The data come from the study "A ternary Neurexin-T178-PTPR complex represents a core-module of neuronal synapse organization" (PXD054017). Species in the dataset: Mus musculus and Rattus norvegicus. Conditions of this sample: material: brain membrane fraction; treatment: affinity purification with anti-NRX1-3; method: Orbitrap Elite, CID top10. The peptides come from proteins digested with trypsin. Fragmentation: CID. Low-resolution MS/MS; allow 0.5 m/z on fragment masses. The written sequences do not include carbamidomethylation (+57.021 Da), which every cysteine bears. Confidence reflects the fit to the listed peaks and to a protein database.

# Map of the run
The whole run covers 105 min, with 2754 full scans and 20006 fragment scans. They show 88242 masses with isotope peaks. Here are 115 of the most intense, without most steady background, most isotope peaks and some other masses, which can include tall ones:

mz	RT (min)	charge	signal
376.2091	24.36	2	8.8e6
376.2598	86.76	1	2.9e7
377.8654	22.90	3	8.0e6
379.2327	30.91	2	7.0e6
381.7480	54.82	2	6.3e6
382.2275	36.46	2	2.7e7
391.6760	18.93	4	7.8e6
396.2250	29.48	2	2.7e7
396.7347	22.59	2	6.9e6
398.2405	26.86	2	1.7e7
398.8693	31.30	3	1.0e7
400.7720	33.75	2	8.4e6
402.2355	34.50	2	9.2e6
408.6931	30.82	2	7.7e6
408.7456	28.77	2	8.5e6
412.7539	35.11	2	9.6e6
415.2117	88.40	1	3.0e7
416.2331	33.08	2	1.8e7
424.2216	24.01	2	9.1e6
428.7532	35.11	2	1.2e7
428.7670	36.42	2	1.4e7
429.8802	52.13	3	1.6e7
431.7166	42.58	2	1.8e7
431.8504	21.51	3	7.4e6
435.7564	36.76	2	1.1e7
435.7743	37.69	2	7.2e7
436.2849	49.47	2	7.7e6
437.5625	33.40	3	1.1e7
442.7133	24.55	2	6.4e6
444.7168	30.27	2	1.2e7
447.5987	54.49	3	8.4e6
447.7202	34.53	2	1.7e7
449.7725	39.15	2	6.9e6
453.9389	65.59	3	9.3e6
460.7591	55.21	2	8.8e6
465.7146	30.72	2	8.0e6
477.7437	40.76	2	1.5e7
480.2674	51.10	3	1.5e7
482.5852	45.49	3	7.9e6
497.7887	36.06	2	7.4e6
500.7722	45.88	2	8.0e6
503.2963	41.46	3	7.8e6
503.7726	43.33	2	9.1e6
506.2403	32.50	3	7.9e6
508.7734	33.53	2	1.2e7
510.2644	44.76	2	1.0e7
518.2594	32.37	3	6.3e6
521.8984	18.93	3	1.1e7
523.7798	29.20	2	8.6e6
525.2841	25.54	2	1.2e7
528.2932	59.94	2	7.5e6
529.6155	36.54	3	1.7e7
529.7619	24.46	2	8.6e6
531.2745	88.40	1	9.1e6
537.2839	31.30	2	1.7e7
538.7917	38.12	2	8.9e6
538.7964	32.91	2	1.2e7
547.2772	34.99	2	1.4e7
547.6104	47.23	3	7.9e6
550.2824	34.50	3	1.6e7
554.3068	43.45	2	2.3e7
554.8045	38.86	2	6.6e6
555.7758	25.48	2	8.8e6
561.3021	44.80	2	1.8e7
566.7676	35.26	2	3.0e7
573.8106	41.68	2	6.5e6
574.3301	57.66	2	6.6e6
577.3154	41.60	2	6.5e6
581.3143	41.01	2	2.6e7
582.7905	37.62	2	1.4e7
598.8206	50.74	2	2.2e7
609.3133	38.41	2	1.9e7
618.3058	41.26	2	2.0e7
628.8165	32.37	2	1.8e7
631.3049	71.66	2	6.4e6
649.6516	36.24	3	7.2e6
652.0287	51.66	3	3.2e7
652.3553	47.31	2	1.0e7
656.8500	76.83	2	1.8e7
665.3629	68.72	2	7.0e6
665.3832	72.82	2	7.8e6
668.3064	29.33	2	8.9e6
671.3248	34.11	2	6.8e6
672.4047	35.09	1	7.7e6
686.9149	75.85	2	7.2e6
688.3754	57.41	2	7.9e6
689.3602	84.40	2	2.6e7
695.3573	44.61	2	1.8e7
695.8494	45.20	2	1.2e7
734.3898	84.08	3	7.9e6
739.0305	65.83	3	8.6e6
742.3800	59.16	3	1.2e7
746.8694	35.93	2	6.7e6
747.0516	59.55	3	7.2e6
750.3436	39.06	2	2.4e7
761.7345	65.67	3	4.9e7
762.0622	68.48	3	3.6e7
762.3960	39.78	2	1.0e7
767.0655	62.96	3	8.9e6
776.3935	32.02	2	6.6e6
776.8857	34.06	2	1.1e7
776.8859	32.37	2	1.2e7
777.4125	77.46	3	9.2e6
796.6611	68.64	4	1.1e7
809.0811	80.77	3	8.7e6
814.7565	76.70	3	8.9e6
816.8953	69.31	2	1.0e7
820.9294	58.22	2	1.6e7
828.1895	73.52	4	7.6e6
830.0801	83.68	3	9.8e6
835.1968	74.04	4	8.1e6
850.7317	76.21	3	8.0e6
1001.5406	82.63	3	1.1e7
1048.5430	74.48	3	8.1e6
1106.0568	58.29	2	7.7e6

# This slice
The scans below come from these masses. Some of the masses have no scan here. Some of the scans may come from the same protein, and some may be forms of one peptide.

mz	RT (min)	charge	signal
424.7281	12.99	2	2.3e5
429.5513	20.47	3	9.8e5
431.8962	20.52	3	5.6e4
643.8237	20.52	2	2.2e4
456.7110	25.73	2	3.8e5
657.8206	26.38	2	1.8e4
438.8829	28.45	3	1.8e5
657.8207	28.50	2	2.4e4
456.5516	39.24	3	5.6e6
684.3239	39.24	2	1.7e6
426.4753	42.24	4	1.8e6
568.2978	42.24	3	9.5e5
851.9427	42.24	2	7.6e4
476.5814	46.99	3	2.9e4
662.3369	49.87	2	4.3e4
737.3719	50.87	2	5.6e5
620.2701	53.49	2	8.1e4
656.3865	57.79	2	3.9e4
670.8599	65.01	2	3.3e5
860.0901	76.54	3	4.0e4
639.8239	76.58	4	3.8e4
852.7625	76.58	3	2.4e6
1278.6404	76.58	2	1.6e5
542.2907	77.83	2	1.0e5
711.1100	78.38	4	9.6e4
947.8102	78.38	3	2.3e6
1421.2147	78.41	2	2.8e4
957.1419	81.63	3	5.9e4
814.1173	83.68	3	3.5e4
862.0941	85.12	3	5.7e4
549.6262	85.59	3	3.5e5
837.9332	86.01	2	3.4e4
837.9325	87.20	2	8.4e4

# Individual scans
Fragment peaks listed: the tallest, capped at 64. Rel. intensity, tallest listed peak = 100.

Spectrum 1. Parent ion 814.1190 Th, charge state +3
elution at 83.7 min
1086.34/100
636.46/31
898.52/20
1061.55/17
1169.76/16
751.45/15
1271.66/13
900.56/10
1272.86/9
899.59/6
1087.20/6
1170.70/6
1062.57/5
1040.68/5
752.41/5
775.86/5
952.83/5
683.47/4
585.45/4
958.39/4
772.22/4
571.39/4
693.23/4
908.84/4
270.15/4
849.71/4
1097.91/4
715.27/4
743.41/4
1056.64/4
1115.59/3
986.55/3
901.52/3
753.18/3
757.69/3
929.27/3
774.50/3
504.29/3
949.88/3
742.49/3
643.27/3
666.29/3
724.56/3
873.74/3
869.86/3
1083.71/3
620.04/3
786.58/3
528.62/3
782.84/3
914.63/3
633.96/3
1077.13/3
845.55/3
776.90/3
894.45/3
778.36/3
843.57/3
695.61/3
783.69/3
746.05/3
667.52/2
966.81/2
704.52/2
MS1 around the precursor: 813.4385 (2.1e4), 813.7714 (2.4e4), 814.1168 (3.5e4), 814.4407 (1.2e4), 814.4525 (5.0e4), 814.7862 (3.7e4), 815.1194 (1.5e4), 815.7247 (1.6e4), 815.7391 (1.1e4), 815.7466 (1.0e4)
Peptide call: (fo)-LKPGLEKDFLPLYFGWFLTK
Assignment confidence: 50%
Alternative assignments: LK(fo)PGLEKDFLPLYFGWFLTK [35%]
Source protein: 2',3'-cyclic-nucleotide 3'-phosphodiesterase (Cnp, P16330)
Interpreted peaks (first sequence): y6 751.45; y7 898.52; y8 1061.55; y10 1271.66; y10++ 636.46; y18++ 1086.34; b2 270.15; b9 1056.64; b10 1169.76; b10++ 585.45; b11++ 633.96; b14++ 845.55; b17++ 1040.68; y6 13C 752.41; y7 13C 899.59; y8 13C 1062.57; b10 13C 1170.70; y10 13C 1272.86

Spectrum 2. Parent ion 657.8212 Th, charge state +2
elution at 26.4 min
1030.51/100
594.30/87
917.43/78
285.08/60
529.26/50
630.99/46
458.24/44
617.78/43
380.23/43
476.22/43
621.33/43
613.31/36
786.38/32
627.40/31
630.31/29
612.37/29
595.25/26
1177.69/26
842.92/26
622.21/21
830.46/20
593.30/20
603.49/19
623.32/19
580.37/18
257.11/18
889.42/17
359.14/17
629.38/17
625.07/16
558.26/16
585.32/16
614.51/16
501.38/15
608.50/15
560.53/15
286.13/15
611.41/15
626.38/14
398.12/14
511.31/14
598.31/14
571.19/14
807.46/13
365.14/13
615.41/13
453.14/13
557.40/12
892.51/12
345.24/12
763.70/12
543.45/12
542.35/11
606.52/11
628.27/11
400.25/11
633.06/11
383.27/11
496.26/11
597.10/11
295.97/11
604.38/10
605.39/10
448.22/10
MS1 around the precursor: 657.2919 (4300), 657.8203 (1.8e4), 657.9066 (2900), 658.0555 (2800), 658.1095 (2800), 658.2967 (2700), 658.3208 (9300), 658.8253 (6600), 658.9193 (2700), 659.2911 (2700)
Peptide call: HFISGDEPK(fo)EK
Assignment confidence: 60%
Alternative assignments: HFISGDEPKEK(fo) [30%]
Source protein: 2',3'-cyclic-nucleotide 3'-phosphodiesterase (Cnp, P16330)
Interpreted peaks (first sequence): y4 529.26; y7 830.46; y8 917.43; y9 1030.51; y10 1177.69; b2 285.08; b3 398.12; b5 542.35; b7 786.38; y4-H2O 511.31; b3-H2O 380.23; a2 257.11

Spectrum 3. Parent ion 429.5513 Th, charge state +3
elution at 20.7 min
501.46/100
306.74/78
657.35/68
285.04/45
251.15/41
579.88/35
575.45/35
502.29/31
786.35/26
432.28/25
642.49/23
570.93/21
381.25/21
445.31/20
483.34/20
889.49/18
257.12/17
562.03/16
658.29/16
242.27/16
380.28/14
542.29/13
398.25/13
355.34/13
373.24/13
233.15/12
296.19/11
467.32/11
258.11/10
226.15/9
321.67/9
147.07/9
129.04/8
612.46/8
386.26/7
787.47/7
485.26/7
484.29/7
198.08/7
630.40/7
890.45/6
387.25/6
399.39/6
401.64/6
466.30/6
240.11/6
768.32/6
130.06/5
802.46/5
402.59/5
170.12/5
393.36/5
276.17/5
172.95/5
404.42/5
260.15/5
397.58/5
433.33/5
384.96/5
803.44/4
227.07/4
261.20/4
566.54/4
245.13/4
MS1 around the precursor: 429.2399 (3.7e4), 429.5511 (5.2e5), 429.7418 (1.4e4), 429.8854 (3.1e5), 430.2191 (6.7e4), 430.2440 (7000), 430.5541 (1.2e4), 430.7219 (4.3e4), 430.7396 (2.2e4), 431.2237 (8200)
Peptide call: HFISGDEPKEK
Assignment confidence: 99%
Source protein: 2',3'-cyclic-nucleotide 3'-phosphodiesterase (Cnp, P16330)
Interpreted peaks: y1 147.07; y2 276.17; y3 404.42; y4 501.46; y4++ 251.15; y5 630.40; y6++ 373.24; y7 802.46; y7++ 401.64; y8 889.49; y8++ 445.31; y10++ 575.45; b2 285.04; b3 398.25; b4 485.26; b5 542.29; b6 657.35; b7 786.35; b10++ 570.93; y3-H2O 386.26; y4-H2O 483.34; y5-H2O++ 306.74; b3-H2O 380.28; b4-H2O 467.32; b7-H2O 768.32; b10-H2O++ 562.03; a2 257.12; b10+++ or b3-NH3 381.25; y4 13C 502.29; b6 13C 658.29; b7 13C 787.47; y8 13C 890.45

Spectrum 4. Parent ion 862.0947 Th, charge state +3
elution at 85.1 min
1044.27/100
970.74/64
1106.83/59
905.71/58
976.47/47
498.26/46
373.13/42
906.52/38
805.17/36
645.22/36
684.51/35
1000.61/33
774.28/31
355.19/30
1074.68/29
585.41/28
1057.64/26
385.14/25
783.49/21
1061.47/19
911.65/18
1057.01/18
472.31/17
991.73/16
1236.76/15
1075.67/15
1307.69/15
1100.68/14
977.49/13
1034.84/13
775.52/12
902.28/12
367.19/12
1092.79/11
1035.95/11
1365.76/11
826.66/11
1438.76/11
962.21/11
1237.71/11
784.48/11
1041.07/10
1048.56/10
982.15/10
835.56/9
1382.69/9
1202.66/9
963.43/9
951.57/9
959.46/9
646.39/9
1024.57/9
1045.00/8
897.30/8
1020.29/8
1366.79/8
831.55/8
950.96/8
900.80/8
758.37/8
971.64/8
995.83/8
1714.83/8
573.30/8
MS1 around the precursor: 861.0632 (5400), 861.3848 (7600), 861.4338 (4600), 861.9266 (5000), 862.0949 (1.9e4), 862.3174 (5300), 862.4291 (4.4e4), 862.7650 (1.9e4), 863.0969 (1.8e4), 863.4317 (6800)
Peptide call: (fo)-LDQLFEMADQYQYQVVLVEPK
Assignment confidence: 90%
Source protein: 2',3'-cyclic-nucleotide 3'-phosphodiesterase (Cnp, P16330)
Interpreted peaks: y3 373.13; y4 472.31; y5 585.41; y6 684.51; y7 783.49; y8 911.65; y9 1074.68; y10 1202.66; y11 1365.76; y13++ 805.17; y16++ 970.74; y17++ 1044.27; y18++ 1100.68; b3 385.14; b4 498.26; b5 645.22; b6 774.28; b8 976.47; b11 1382.69; b15++ 950.96; b16++ 1000.61; b17++ 1057.01; b18++ 1106.83; y3-H2O 355.19; y14-H2O++ 831.55; b3-H2O 367.19; b8-NH3 959.46; b16-H2O++ 991.73; y15++ or b7 905.71; b5 13C 646.39; y7 13C 784.48; b8 13C 977.49; y9 13C 1075.67; y11 13C 1366.79

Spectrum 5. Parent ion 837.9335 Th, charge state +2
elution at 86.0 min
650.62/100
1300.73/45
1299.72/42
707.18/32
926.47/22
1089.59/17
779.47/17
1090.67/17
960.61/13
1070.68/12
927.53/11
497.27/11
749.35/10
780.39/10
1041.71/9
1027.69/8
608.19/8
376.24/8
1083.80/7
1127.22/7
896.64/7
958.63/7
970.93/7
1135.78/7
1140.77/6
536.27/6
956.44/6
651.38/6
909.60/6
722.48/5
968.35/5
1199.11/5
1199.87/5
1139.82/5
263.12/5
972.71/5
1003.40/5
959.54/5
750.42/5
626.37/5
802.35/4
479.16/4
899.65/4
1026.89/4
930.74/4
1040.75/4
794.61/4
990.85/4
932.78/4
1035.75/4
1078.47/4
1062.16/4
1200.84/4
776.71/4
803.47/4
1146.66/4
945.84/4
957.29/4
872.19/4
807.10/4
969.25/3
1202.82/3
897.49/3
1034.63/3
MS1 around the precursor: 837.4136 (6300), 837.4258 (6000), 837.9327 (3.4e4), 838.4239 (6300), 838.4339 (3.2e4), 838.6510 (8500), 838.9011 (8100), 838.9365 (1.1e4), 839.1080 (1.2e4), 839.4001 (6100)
Peptide call: DFLPLYFGWFLT(fo)K
Assignment confidence: 85%
Source protein: 2',3'-cyclic-nucleotide 3'-phosphodiesterase (Cnp, P16330)
Interpreted peaks: y5 722.48; y6 779.47; y7 926.47; y8 1089.59; y10 1299.72; y10++ 650.62; y11++ 707.18; b2 263.12; b3 376.24; b6 749.35; b7 896.64; b6 13C 750.42; y6 13C 780.39; b7 13C 897.49; y7 13C 927.53

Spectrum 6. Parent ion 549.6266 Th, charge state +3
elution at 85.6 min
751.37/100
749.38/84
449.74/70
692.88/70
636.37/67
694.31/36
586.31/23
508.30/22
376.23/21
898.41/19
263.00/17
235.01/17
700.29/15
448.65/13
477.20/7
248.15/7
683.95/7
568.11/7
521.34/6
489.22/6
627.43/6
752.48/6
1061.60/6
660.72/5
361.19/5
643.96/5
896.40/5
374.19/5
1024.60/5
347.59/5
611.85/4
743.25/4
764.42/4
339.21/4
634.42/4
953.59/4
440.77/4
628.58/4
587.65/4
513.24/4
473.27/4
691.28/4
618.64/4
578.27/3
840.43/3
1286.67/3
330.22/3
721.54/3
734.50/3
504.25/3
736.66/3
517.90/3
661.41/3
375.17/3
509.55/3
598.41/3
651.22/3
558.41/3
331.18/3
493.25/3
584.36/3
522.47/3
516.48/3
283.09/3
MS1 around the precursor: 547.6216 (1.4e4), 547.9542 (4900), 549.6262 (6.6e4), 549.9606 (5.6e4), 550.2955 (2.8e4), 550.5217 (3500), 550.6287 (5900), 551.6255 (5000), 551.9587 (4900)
Relative to scan 5, the neutral mass is about 27.99 Da lighter. The peaks in common include scan 5's b2, b6 and b7. Moved by the same mass, divided by the ion's charge: that scan's y5 to 694.31, y6 to 751.37, y7 to 898.41, y8 to 1061.60, y10++ to 636.37.
Peptide call: DFLPLYFGWFLTK
Assignment confidence: 99%
Source protein: 2',3'-cyclic-nucleotide 3'-phosphodiesterase (Cnp, P16330)
Interpreted peaks: y2 248.15; y3 361.19; y4 508.30; y5 694.31; y6 751.37; y7 898.41; y7++ 449.74; y8 1061.60; y10++ 636.37; y11++ 692.88; b2 263.00; b4 473.27; b5 586.31; b6 749.38; b7 896.40; b7++ 448.65; b8 953.59; b8++ 477.20; b10 1286.67; b10++ 643.96; b11++ 700.29; a2 235.01; b3 or y6++ 376.23; y6 13C 752.48

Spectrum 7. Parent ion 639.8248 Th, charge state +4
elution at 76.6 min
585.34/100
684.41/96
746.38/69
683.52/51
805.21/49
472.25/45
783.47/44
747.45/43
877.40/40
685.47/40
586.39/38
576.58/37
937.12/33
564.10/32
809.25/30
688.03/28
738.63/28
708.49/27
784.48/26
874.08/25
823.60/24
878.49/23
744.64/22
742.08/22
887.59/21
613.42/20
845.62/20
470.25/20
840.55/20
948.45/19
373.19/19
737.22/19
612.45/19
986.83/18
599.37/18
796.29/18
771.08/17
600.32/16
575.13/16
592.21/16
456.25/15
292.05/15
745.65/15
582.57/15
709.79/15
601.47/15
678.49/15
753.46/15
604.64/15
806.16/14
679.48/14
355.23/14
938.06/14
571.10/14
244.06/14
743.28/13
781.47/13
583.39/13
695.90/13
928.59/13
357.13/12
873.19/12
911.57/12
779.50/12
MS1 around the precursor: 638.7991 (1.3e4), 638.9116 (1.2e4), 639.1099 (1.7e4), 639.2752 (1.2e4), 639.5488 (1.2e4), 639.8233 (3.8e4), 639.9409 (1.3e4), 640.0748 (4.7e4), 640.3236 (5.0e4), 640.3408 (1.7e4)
Relative to scan 4, the neutral mass is about 27.99 Da lighter. Recurring here: scan 4's y3, y4, y5, y6, y7, y8 and y13++. Moved by the same mass, divided by the ion's charge: that scan's b3 to 357.13, b4 to 470.25, b6 to 746.38, b8 to 948.45, b15++ to 937.12.
Peptide call: LDQLFEMADQYQYQVVLVEPK
Assignment confidence: 99%
Source protein: 2',3'-cyclic-nucleotide 3'-phosphodiesterase (Cnp, P16330)
Interpreted peaks: y2 244.06; y3 373.19; y4 472.25; y5 585.34; y6 684.41; y7 783.47; y8 911.57; y11++ 683.52; y13++ 805.21; y14++ 840.55; b3 357.13; b4 470.25; b6 746.38; b7 877.40; b8 948.45; b12++ 742.08; b13++ 823.60; b14++ 887.59; b15++ 937.12; y3-H2O 355.23; y5 13C 586.39; y6 13C 685.47; y7 13C 784.48; b7 13C 878.49

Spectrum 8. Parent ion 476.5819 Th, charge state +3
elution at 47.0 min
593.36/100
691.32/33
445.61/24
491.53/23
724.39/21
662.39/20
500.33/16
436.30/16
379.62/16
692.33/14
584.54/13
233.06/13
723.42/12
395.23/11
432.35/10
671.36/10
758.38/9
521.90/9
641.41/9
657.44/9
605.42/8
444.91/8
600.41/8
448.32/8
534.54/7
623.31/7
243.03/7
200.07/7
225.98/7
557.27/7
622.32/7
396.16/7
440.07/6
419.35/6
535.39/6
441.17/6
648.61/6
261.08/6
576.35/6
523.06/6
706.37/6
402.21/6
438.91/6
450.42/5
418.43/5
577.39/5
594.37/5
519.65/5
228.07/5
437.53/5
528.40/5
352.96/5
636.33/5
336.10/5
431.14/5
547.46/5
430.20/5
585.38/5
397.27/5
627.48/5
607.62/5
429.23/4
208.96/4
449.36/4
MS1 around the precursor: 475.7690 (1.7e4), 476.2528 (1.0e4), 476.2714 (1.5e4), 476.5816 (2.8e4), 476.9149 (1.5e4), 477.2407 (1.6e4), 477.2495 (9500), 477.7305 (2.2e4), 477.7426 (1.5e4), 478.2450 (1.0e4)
Peptide call: NQWQLSADD(-h2o)LKK
Assignment confidence: 45%
Alternative assignments: NQWQLSAD(-h2o)DLKK [45%]
Source protein: 2',3'-cyclic-nucleotide 3'-phosphodiesterase (Cnp, P16330)
Interpreted peaks (first sequence): y5 600.41; y6 671.36; y7 758.38; y8++ 436.30; y9++ 500.33; y10++ 593.36; y11++ 657.44; b3 429.23; b4 557.27; b11++ 641.41; y10-H2O++ 584.54; y7++ or b6++ 379.62

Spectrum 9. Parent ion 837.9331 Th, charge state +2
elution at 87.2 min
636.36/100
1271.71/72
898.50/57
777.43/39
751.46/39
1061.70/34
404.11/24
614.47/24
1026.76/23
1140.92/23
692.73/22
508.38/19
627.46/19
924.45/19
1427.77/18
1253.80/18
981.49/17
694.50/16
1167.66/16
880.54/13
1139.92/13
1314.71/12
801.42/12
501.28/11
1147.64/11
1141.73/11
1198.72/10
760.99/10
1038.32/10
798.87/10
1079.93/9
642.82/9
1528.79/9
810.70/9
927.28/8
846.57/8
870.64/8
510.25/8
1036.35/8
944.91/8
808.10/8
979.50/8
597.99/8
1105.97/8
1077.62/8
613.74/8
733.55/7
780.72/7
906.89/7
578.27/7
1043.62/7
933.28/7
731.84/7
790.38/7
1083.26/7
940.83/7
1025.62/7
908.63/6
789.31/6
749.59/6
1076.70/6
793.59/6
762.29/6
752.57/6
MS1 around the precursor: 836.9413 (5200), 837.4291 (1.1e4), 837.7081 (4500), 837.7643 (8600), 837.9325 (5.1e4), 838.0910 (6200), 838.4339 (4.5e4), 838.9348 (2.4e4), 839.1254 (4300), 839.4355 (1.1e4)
Against scan 6, this peptide measures about 27.99 Da heavier. Shared peaks include that scan's y4, y5, y6, y7, y8 and y10++. Moved by the same mass: that scan's b4 to 501.28, b5 to 614.47, b6 to 777.43, b7 to 924.45, b8 to 981.49.
Peptide call: (fo)-DFLPLYFGWFLTK
Assignment confidence: 90%
Source protein: 2',3'-cyclic-nucleotide 3'-phosphodiesterase (Cnp, P16330)
Interpreted peaks: y4 508.38; y5 694.50; y6 751.46; y7 898.50; y8 1061.70; y10 1271.71; y10++ 636.36; b3 404.11; b4 501.28; b5 614.47; b6 777.43; b7 924.45; b8 981.49; b9 1167.66; b10 1314.71; b11 1427.77; b12 1528.79; y6-H2O 733.55; y7-H2O 880.54; y8-H2O 1043.62; y10-H2O 1253.80; y10-H2O++ 627.46; y6 13C 752.57

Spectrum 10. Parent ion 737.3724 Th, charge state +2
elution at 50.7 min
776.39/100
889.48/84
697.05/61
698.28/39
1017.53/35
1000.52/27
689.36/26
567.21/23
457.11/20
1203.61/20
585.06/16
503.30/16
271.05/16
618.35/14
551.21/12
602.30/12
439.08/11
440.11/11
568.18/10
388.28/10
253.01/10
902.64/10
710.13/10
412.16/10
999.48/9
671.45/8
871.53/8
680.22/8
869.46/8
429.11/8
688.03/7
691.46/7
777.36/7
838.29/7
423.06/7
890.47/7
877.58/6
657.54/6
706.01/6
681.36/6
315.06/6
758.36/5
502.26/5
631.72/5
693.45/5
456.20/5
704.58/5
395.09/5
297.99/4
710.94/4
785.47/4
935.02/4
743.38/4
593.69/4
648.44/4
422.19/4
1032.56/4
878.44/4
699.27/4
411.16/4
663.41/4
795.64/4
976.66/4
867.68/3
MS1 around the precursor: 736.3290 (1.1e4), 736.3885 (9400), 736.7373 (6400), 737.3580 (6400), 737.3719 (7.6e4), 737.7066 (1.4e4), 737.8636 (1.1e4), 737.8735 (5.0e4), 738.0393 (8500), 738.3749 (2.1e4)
Peptide call: (fo)-NQWQLSADDLKK
Assignment confidence: 75%
Source protein: 2',3'-cyclic-nucleotide 3'-phosphodiesterase (Cnp, P16330), if the peptide is right
Interpreted peaks: y3 388.28; y4 503.30; y5 618.35; y6 689.36; y7 776.39; y8 889.48; y9 1017.53; y10 1203.61; y10++ 602.30; b2 271.05; b3 457.11; b6 785.47; y6-H2O 671.45; y7-H2O 758.36; y8-H2O 871.53; y9-H2O 999.48; y9-NH3 1000.52; b2-H2O 253.01; b3-H2O 439.08; b4-H2O 567.21; b5-H2O 680.22; b7-H2O 838.29; a3 429.11; y7 13C 777.36; y8 13C 890.47

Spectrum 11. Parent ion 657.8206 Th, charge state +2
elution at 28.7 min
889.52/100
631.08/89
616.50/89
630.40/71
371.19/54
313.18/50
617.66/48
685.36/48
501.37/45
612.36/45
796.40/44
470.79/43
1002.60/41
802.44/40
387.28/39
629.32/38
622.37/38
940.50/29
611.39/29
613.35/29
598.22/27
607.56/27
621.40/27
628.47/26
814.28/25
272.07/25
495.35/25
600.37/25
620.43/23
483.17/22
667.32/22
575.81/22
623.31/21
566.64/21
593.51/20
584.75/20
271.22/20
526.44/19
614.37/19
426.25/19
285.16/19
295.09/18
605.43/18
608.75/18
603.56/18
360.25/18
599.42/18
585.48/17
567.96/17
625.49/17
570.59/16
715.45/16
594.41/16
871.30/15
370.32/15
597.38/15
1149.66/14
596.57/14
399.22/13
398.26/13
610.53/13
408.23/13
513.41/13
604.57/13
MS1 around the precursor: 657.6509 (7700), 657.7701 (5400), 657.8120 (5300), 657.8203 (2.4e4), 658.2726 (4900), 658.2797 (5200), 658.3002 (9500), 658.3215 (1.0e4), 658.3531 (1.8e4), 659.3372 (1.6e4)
Against scan 3, this peptide measures about 27.99 Da heavier. Shared peaks include scan 3's y4, y5, y7 and y8. Shifted by that mass: that scan's b2 to 313.18, b3 to 426.25, b4 to 513.41, b6 to 685.36, b7 to 814.28.
Peptide call: (fo)-HFISGDEPKEK
Assignment confidence: 75%
Source protein: 2',3'-cyclic-nucleotide 3'-phosphodiesterase (Cnp, P16330), if the peptide is right
Interpreted peaks: y4 501.37; y5 630.40; y7 802.44; y8 889.52; y9 1002.60; y10 1149.66; b2 313.18; b3 426.25; b4 513.41; b6 685.36; b7 814.28; y3-NH3 387.28; b2-H2O 295.09; b3-H2O 408.23; b4-H2O 495.35; b6-H2O 667.32; b7-H2O 796.40; a2 285.16; a3 398.26

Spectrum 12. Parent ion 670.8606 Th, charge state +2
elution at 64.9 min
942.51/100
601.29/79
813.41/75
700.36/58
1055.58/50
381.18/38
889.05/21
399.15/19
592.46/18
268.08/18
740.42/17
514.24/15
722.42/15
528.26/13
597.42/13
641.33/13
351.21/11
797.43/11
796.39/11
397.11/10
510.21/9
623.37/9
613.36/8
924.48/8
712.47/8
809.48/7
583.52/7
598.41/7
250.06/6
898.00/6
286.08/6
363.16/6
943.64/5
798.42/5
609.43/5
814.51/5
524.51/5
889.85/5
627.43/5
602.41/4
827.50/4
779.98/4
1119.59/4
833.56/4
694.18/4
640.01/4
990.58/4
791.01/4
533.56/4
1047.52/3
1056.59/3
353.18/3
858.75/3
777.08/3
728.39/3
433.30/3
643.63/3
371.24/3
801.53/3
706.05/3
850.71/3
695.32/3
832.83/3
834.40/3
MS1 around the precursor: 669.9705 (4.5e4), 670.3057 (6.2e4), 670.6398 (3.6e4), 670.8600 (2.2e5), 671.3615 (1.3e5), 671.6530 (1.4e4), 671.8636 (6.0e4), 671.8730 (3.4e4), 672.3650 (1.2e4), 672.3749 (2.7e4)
Peptide call: (fo)-EKLELVSYFGK
Assignment confidence: 75%
Alternative assignments: EK(fo)LELVSYFGK [15%]
Source protein: 2',3'-cyclic-nucleotide 3'-phosphodiesterase (Cnp, P16330)
Interpreted peaks (first sequence): y3 351.21; y4 514.24; y5 601.29; y6 700.36; y7 813.41; y8 942.51; y9 1055.58; y10++ 592.46; b2 286.08; b3 399.15; b4 528.26; b5 641.33; b6 740.42; b7 827.50; b8 990.58; y7-NH3 796.39; y8-H2O 924.48; b2-H2O 268.08; b3-H2O 381.18; b4-H2O 510.21; b5-H2O 623.37; b6-H2O 722.42; b7-H2O 809.48; b9-H2O 1119.59; a3 371.24; a5 613.36; y5 13C 602.41; y7 13C 814.51; y8 13C 943.64; y9 13C 1056.59

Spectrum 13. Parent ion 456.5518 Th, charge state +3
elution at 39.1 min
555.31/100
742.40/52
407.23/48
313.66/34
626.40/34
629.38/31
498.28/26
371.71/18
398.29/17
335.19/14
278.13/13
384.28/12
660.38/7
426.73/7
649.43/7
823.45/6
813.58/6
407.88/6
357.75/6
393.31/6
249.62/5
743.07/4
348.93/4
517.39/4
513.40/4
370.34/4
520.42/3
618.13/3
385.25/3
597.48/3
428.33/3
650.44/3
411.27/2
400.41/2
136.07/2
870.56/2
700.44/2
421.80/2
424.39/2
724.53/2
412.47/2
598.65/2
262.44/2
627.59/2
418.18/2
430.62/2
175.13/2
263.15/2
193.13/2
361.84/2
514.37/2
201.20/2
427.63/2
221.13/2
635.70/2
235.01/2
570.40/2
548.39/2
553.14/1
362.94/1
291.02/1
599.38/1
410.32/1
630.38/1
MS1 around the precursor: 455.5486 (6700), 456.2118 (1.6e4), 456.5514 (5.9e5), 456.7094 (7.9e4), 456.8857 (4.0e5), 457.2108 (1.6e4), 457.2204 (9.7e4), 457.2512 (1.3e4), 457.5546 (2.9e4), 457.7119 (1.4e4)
Peptide call: RLDEDLAGYCR
Assignment confidence: 99%
Source protein: 2',3'-cyclic-nucleotide 3'-phosphodiesterase (Cnp, P16330)
Interpreted peaks: y2 335.19; y3 498.28; y4 555.31; y4++ 278.13; y5 626.40; y5++ 313.66; y6++ 370.34; b5 629.38; b6 742.40; b6++ 371.71; b7 813.58; b7++ 407.23; b8 870.56; b9++ 517.39; b7-H2O++ 398.29; imm(Y) 136.07; y5 13C 627.59; b5 13C 630.38

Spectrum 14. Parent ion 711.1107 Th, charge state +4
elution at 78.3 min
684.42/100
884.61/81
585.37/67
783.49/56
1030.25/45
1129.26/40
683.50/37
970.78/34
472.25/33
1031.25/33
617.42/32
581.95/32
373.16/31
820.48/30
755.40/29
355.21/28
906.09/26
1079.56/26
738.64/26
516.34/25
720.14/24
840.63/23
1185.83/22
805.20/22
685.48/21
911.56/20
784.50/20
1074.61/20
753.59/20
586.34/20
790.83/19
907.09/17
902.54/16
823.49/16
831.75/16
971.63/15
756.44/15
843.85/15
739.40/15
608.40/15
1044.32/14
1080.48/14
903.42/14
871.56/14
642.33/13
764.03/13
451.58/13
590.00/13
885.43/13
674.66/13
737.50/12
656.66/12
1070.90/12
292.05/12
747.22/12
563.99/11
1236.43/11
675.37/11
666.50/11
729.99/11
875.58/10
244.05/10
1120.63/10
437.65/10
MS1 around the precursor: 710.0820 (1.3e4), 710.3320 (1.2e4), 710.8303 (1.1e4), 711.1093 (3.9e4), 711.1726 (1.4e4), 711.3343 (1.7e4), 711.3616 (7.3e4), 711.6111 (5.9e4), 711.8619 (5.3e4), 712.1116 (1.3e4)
Relative to scan 7, this peptide measures about 285.14 Da heavier. The peaks in common include scan 7's y4, y5, y6, y7, y8, y11++, y13++ and y14++. Moved by the same mass, divided by the ion's charge: that scan's b3 to 642.33 (b5 here), b4 to 755.40 (b6 here), b12++ to 884.61 (b14++ here), b14++ to 1030.25 (b16++ here), b15++ to 1079.56 (b17++ here).
Peptide call: ERLDQLFEMADQYQYQVVLVEPK
Assignment confidence: 99%
Source protein: 2',3'-cyclic-nucleotide 3'-phosphodiesterase (Cnp, P16330)
Interpreted peaks: y2 244.05; y3 373.16; y4 472.25; y5 585.37; y6 684.42; y7 783.49; y8 911.56; y9 1074.61; y11++ 683.50; y13++ 805.20; y14++ 840.63; y15++ 906.09; y16++ 970.78; y17++ 1044.32; b5 642.33; b6 755.40; b7 902.54; b8++ 516.34; b9++ 581.95; b10++ 617.42; b13++ 820.48; b14++ 884.61; b16++ 1030.25; b17++ 1079.56; b18++ 1129.26; b19++ 1185.83; y3-H2O 355.21; b12-H2O++ 729.99; b14-H2O++ 875.58; y5 13C 586.34; y6 13C 685.48; b6 13C 756.44; y7 13C 784.50

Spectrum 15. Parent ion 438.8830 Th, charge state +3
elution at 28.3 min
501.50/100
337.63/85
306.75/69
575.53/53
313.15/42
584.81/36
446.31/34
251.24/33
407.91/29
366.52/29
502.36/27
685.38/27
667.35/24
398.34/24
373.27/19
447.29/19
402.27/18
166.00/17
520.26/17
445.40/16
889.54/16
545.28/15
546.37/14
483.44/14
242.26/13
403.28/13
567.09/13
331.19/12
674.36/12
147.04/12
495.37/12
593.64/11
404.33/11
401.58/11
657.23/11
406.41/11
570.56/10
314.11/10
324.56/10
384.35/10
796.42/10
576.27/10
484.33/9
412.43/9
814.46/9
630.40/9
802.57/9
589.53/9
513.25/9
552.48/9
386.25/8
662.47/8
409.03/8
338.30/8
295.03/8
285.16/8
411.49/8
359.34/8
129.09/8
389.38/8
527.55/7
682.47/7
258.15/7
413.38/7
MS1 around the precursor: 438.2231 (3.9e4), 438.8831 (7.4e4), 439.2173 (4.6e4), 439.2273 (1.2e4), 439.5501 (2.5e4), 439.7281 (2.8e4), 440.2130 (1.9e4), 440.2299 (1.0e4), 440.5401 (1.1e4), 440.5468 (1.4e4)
Against scan 3, this peptide measures about 28.00 Da heavier. The peaks in common include scan 3's y4, y4++, y5, y6++, y7, y8, y8++ and y10++. Moved by the same mass, divided by the ion's charge: that scan's b2 to 313.15, b4 to 513.25, b6 to 685.38, b7 to 814.46, b10++ to 584.81.
Peptide call: (fo)-HFISGDEPKEK
Assignment confidence: 90%
Source protein: 2',3'-cyclic-nucleotide 3'-phosphodiesterase (Cnp, P16330)
Interpreted peaks: y1 147.04; y3 404.33; y4 501.50; y4++ 251.24; y5 630.40; y6++ 373.27; y7 802.57; y8 889.54; y8++ 445.40; y10++ 575.53; b2 313.15; b4 513.25; b6 685.38; b7 814.46; b7++ 407.91; b9++ 520.26; b10++ 584.81; y1-H2O 129.09; y2-H2O 258.15; y5-H2O++ 306.75; b6-H2O 667.35; b7-H2O 796.42; a2 285.16; a3 398.34; y4 13C 502.36

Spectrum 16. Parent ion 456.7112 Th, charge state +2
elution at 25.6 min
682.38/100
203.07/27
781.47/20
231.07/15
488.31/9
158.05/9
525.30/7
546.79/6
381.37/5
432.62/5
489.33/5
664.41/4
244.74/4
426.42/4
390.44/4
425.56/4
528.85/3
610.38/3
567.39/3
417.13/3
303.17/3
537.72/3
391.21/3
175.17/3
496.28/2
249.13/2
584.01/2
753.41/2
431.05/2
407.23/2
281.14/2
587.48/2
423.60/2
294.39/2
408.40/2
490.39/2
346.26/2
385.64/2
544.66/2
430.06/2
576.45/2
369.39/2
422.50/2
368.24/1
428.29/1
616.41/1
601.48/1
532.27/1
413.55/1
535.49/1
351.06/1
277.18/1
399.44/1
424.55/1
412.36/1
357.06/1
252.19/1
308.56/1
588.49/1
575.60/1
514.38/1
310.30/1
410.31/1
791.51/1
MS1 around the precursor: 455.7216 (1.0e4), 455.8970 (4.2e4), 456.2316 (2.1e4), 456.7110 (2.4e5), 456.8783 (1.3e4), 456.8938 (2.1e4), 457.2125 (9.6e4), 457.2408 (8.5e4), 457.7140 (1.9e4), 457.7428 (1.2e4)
Peptide call: MVS(fo)ADAYK
Assignment confidence: 90%
Source protein: 2',3'-cyclic-nucleotide 3'-phosphodiesterase (Cnp, P16330)
Interpreted peaks: y3 381.37; y4 496.28; y5 567.39; y6 682.38; y7 781.47; b2 231.07; b4 417.13; y6-H2O 664.41; a2 203.07

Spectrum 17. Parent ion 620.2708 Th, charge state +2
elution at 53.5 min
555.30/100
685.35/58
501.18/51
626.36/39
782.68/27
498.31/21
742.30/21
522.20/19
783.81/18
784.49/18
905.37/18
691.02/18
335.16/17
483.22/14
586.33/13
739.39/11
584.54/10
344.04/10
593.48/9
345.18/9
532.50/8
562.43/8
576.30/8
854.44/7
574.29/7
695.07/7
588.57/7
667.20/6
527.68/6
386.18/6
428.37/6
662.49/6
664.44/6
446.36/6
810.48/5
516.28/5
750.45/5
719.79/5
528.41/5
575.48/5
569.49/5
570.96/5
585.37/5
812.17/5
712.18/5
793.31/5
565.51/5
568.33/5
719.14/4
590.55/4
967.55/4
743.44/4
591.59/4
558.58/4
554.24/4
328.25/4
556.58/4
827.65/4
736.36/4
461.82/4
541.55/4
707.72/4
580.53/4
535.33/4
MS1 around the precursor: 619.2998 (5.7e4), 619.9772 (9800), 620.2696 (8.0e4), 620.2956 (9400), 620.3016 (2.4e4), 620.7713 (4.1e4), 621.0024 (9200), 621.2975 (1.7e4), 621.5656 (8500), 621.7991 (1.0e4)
Relative to scan 13, the neutral mass is about 128.11 Da lighter. Recurring here: scan 13's y2, y3, y4 and y5. Moved by the same mass: scan 13's b5 to 501.18 (b4 here), b7 to 685.35 (b6 here), b8 to 742.30 (b7 here).
Peptide call: (fo)-LDEDLAGYCR
Assignment confidence: 90%
Source protein: 2',3'-cyclic-nucleotide 3'-phosphodiesterase (Cnp, P16330)
Interpreted peaks: y2 335.16; y3 498.31; y4 555.30; y5 626.36; y6 739.39; y7 854.44; b3 386.18; b4 501.18; b6 685.35; b7 742.30; b8 905.37; b4-H2O 483.22; a5 586.33; b7 13C 743.44

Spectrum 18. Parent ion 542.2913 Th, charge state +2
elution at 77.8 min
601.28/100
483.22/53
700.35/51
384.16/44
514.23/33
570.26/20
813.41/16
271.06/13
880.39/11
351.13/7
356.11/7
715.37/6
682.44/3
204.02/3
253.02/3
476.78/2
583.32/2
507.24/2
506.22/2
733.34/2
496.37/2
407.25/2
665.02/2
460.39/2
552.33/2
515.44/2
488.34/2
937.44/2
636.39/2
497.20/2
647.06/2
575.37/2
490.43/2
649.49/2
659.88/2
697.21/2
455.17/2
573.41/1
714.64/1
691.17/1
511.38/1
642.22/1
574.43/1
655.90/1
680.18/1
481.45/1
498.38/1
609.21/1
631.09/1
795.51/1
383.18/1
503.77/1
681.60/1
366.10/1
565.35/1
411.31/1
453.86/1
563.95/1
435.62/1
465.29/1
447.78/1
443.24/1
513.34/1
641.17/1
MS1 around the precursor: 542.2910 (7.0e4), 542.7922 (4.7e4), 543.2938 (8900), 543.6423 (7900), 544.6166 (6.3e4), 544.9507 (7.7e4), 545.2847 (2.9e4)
Peptide call: (fo)-LELVSYFGK
Assignment confidence: 90%
Source protein: 2',3'-cyclic-nucleotide 3'-phosphodiesterase (Cnp, P16330)
Interpreted peaks: y2 204.02; y3 351.13; y4 514.23; y5 601.28; y6 700.35; y7 813.41; b2 271.06; b3 384.16; b4 483.22; b5 570.26; b6 733.34; b7 880.39; y5-H2O 583.32; y6-H2O 682.44; b2-H2O 253.02; b6-H2O 715.37; a3 356.11

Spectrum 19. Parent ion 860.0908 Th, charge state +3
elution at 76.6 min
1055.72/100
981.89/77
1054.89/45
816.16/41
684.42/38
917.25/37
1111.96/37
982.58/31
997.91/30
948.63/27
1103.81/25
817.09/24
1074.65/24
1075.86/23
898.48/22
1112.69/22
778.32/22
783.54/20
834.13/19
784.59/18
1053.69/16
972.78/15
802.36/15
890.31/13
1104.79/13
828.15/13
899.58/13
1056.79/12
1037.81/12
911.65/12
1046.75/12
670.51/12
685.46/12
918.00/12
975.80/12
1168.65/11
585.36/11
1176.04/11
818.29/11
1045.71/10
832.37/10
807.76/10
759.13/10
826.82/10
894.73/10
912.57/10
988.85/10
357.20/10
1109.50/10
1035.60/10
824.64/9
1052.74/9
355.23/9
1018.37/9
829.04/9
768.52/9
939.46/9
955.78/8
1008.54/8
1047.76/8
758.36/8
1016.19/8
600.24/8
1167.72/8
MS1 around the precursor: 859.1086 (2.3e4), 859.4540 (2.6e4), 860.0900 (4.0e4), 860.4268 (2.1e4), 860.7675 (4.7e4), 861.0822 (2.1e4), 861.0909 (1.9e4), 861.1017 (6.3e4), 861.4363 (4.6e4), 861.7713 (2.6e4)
Compared with scan 7, this peptide measures about 21.98 Da heavier. Shared peaks include scan 7's b3, y5, y6, y7 and y8. Moved by the same mass, divided by the ion's charge: that scan's b14++ to 898.48, y13++ to 816.16.
Peptide call: LDQLFEMADQYQYQVVLVEPK with a sodium ion in place of a proton (+21.982 Da); the site is not settled
Assignment confidence: 90%
Source protein: 2',3'-cyclic-nucleotide 3'-phosphodiesterase (Cnp, P16330)
Interpreted peaks: y5 585.36; y6 684.42; y7 783.54; y8 911.65; y9 1074.65; y13++ 816.16; y15++ 917.25; y16++ 981.89; y17++ 1054.89; y18++ 1111.96; b3 357.20; b14++ 898.48; b18++ 1103.81; y3-H2O 355.23; y6 13C 685.46

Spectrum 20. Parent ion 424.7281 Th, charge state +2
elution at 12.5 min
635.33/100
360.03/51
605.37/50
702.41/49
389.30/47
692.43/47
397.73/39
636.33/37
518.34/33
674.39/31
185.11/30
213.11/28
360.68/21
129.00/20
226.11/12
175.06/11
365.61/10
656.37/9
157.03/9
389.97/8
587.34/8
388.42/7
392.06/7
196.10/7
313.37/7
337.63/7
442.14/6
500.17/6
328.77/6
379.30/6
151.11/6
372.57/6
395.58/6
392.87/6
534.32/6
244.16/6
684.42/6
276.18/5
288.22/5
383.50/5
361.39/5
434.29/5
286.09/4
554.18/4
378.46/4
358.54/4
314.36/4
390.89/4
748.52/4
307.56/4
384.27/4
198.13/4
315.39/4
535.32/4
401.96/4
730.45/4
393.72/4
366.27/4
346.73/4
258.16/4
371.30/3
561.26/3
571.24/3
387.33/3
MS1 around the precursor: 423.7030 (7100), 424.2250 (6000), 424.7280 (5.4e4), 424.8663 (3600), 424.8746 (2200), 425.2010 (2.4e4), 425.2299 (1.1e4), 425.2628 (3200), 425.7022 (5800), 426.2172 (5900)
Peptide call: (fo)-KSSETLR
Assignment confidence: 50%
Alternative assignments: KS(fo)SETLR [20%]; K(fo)SSETLR [20%]
Source protein: 2',3'-cyclic-nucleotide 3'-phosphodiesterase (Cnp, P16330)
Interpreted peaks (first sequence): y1 175.06; y2 288.22; y3 389.30; y4 518.34; y5 605.37; y6 692.43; b1 157.03; b2 244.16; b5 561.26; b6 674.39; y3-H2O 371.30; y5-H2O 587.34; b2-H2O 226.11; b4-H2O 442.14; b6-H2O 656.37; a1 129.00

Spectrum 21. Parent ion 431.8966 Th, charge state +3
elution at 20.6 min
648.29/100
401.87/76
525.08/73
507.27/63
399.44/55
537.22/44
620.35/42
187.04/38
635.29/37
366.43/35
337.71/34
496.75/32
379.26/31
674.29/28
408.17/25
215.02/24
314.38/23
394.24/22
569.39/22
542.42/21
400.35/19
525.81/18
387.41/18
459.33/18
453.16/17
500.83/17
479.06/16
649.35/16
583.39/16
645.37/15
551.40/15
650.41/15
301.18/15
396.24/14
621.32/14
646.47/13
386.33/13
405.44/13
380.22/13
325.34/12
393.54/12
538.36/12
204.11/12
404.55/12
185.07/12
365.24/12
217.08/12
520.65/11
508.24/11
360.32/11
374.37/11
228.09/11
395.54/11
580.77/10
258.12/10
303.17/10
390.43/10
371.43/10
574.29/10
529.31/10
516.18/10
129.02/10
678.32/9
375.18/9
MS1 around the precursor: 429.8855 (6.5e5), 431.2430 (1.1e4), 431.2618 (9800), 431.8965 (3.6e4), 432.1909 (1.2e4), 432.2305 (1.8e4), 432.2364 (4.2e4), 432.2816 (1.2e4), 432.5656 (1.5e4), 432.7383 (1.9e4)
Peptide call: RPPGVLHCTT(fo)K
Assignment confidence: 70%
Alternative assignments: RPPGVLHCT(fo)TK [20%]
Source protein: 2',3'-cyclic-nucleotide 3'-phosphodiesterase (Cnp, P16330)
Interpreted peaks (first sequence): y4 537.22; y5 674.29; y5++ 337.71; y6++ 394.24; y9++ 520.65; y10++ 569.39; b4 408.17; b5 507.27; b6 620.35; b7++ 379.26; b8++ 459.33; b10++ 574.29; y2-H2O 258.12; b5 13C 508.24; y4 13C 538.36; b6 13C 621.32

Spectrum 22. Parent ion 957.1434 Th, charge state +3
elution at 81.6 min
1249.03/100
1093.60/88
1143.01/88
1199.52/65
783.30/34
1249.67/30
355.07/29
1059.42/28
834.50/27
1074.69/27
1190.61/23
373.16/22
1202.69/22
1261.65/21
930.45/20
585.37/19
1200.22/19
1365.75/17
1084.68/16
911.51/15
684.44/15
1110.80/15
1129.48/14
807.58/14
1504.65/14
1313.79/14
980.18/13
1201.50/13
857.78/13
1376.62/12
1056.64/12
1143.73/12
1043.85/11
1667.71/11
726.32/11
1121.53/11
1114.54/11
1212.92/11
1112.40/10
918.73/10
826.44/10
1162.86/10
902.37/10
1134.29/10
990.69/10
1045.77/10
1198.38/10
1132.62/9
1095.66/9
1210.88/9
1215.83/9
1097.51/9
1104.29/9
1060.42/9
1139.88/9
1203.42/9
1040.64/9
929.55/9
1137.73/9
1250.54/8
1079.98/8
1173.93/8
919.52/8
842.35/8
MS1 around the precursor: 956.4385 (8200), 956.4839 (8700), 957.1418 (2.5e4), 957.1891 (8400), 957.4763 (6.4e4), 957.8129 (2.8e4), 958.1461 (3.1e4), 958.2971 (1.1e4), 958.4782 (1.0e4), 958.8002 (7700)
Peptide call: none found

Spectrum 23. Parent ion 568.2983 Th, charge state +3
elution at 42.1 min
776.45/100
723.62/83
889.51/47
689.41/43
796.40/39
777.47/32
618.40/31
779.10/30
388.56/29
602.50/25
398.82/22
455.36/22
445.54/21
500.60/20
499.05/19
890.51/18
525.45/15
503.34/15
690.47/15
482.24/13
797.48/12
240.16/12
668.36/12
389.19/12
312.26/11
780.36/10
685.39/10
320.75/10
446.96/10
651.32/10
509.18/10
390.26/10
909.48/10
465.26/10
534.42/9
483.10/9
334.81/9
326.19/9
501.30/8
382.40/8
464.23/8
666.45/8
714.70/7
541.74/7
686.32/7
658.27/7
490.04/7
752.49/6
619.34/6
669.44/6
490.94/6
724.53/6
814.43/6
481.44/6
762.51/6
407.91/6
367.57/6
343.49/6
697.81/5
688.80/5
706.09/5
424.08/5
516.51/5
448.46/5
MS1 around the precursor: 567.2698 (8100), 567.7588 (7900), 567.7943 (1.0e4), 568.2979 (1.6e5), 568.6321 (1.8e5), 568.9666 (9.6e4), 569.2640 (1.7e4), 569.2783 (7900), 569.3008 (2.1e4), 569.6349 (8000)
Peptide call: EKNQWQLSADDLKK
Assignment confidence: 99%
Source protein: 2',3'-cyclic-nucleotide 3'-phosphodiesterase (Cnp, P16330)
Interpreted peaks: y4 503.34; y5 618.40; y6 689.41; y7 776.45; y7++ 389.19; y8 889.51; y8++ 445.54; y9++ 509.18; y10++ 602.50; y11++ 666.45; y12++ 723.62; b6 814.43; b6++ 407.91; b7++ 464.23; b13++ 779.10; b2-H2O 240.16; b4-H2O 482.24; b5-H2O 668.36; b6-H2O 796.40; b7-H2O 909.48; b7-H2O++ 455.36; b9-H2O++ 534.42; y5 13C 619.34; b5-H2O 13C 669.44; y6 13C 690.47; y7 13C 777.47; b6-H2O 13C 797.48; y8 13C 890.51

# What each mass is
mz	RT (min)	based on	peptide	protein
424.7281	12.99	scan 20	(fo)-KSSETLR (site uncertain)	Cnp
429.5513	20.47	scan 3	HFISGDEPKEK	Cnp
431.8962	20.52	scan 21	RPPGVLHCTT(fo)K (site uncertain)	Cnp
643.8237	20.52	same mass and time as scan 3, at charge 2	HFISGDEPKEK	Cnp
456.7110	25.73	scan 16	MVS(fo)ADAYK	Cnp
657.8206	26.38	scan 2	HFISGDEPK(fo)EK (site uncertain)	Cnp
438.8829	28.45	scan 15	(fo)-HFISGDEPKEK	Cnp
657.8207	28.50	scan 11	(fo)-HFISGDEPKEK (uncertain)	Cnp, if the peptide is right
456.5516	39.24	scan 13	RLDEDLAGYCR	Cnp
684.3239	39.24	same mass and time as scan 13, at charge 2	RLDEDLAGYCR	Cnp
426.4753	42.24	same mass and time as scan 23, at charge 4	EKNQWQLSADDLKK	Cnp
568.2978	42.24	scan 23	EKNQWQLSADDLKK	Cnp
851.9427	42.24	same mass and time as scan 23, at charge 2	EKNQWQLSADDLKK	Cnp
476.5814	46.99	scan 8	NQWQLSADD(-h2o)LKK (site uncertain)	Cnp
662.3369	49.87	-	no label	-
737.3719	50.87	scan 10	(fo)-NQWQLSADDLKK (uncertain)	Cnp, if the peptide is right
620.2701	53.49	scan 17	(fo)-LDEDLAGYCR	Cnp
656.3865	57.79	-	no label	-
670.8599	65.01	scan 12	(fo)-EKLELVSYFGK (site uncertain)	Cnp
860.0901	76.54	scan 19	LDQLFEMADQYQYQVVLVEPK + a sodium ion in place of a proton (+21.982 Da) (site open)	Cnp
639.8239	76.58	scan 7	LDQLFEMADQYQYQVVLVEPK	Cnp
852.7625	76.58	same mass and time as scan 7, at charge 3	LDQLFEMADQYQYQVVLVEPK	Cnp
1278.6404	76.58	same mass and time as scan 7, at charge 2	LDQLFEMADQYQYQVVLVEPK	Cnp
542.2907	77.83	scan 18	(fo)-LELVSYFGK	Cnp
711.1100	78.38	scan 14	ERLDQLFEMADQYQYQVVLVEPK	Cnp
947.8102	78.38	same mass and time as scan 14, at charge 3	ERLDQLFEMADQYQYQVVLVEPK	Cnp
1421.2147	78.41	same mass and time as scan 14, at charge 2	ERLDQLFEMADQYQYQVVLVEPK	Cnp
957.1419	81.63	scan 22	no label	-
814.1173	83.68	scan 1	(fo)-LKPGLEKDFLPLYFGWFLTK (site uncertain)	Cnp
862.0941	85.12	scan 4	(fo)-LDQLFEMADQYQYQVVLVEPK	Cnp
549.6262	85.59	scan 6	DFLPLYFGWFLTK	Cnp
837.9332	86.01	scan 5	DFLPLYFGWFLT(fo)K	Cnp
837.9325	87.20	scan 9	(fo)-DFLPLYFGWFLTK	Cnp

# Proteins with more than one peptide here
- Scans 1, 2, 3, 4, 5, 6, 7, 8, 9, 12, 13, 14, 15, 16, 17, 18, 19, 20, 21 and 23: 14 peptides of 2',3'-cyclic-nucleotide 3'-phosphodiesterase (Cnp, P16330). These scans cover residues 80-87, 102-112, 128-150, 162-202 and 224-254 of its 420 residues. Scans 10 and 11 may belong here too.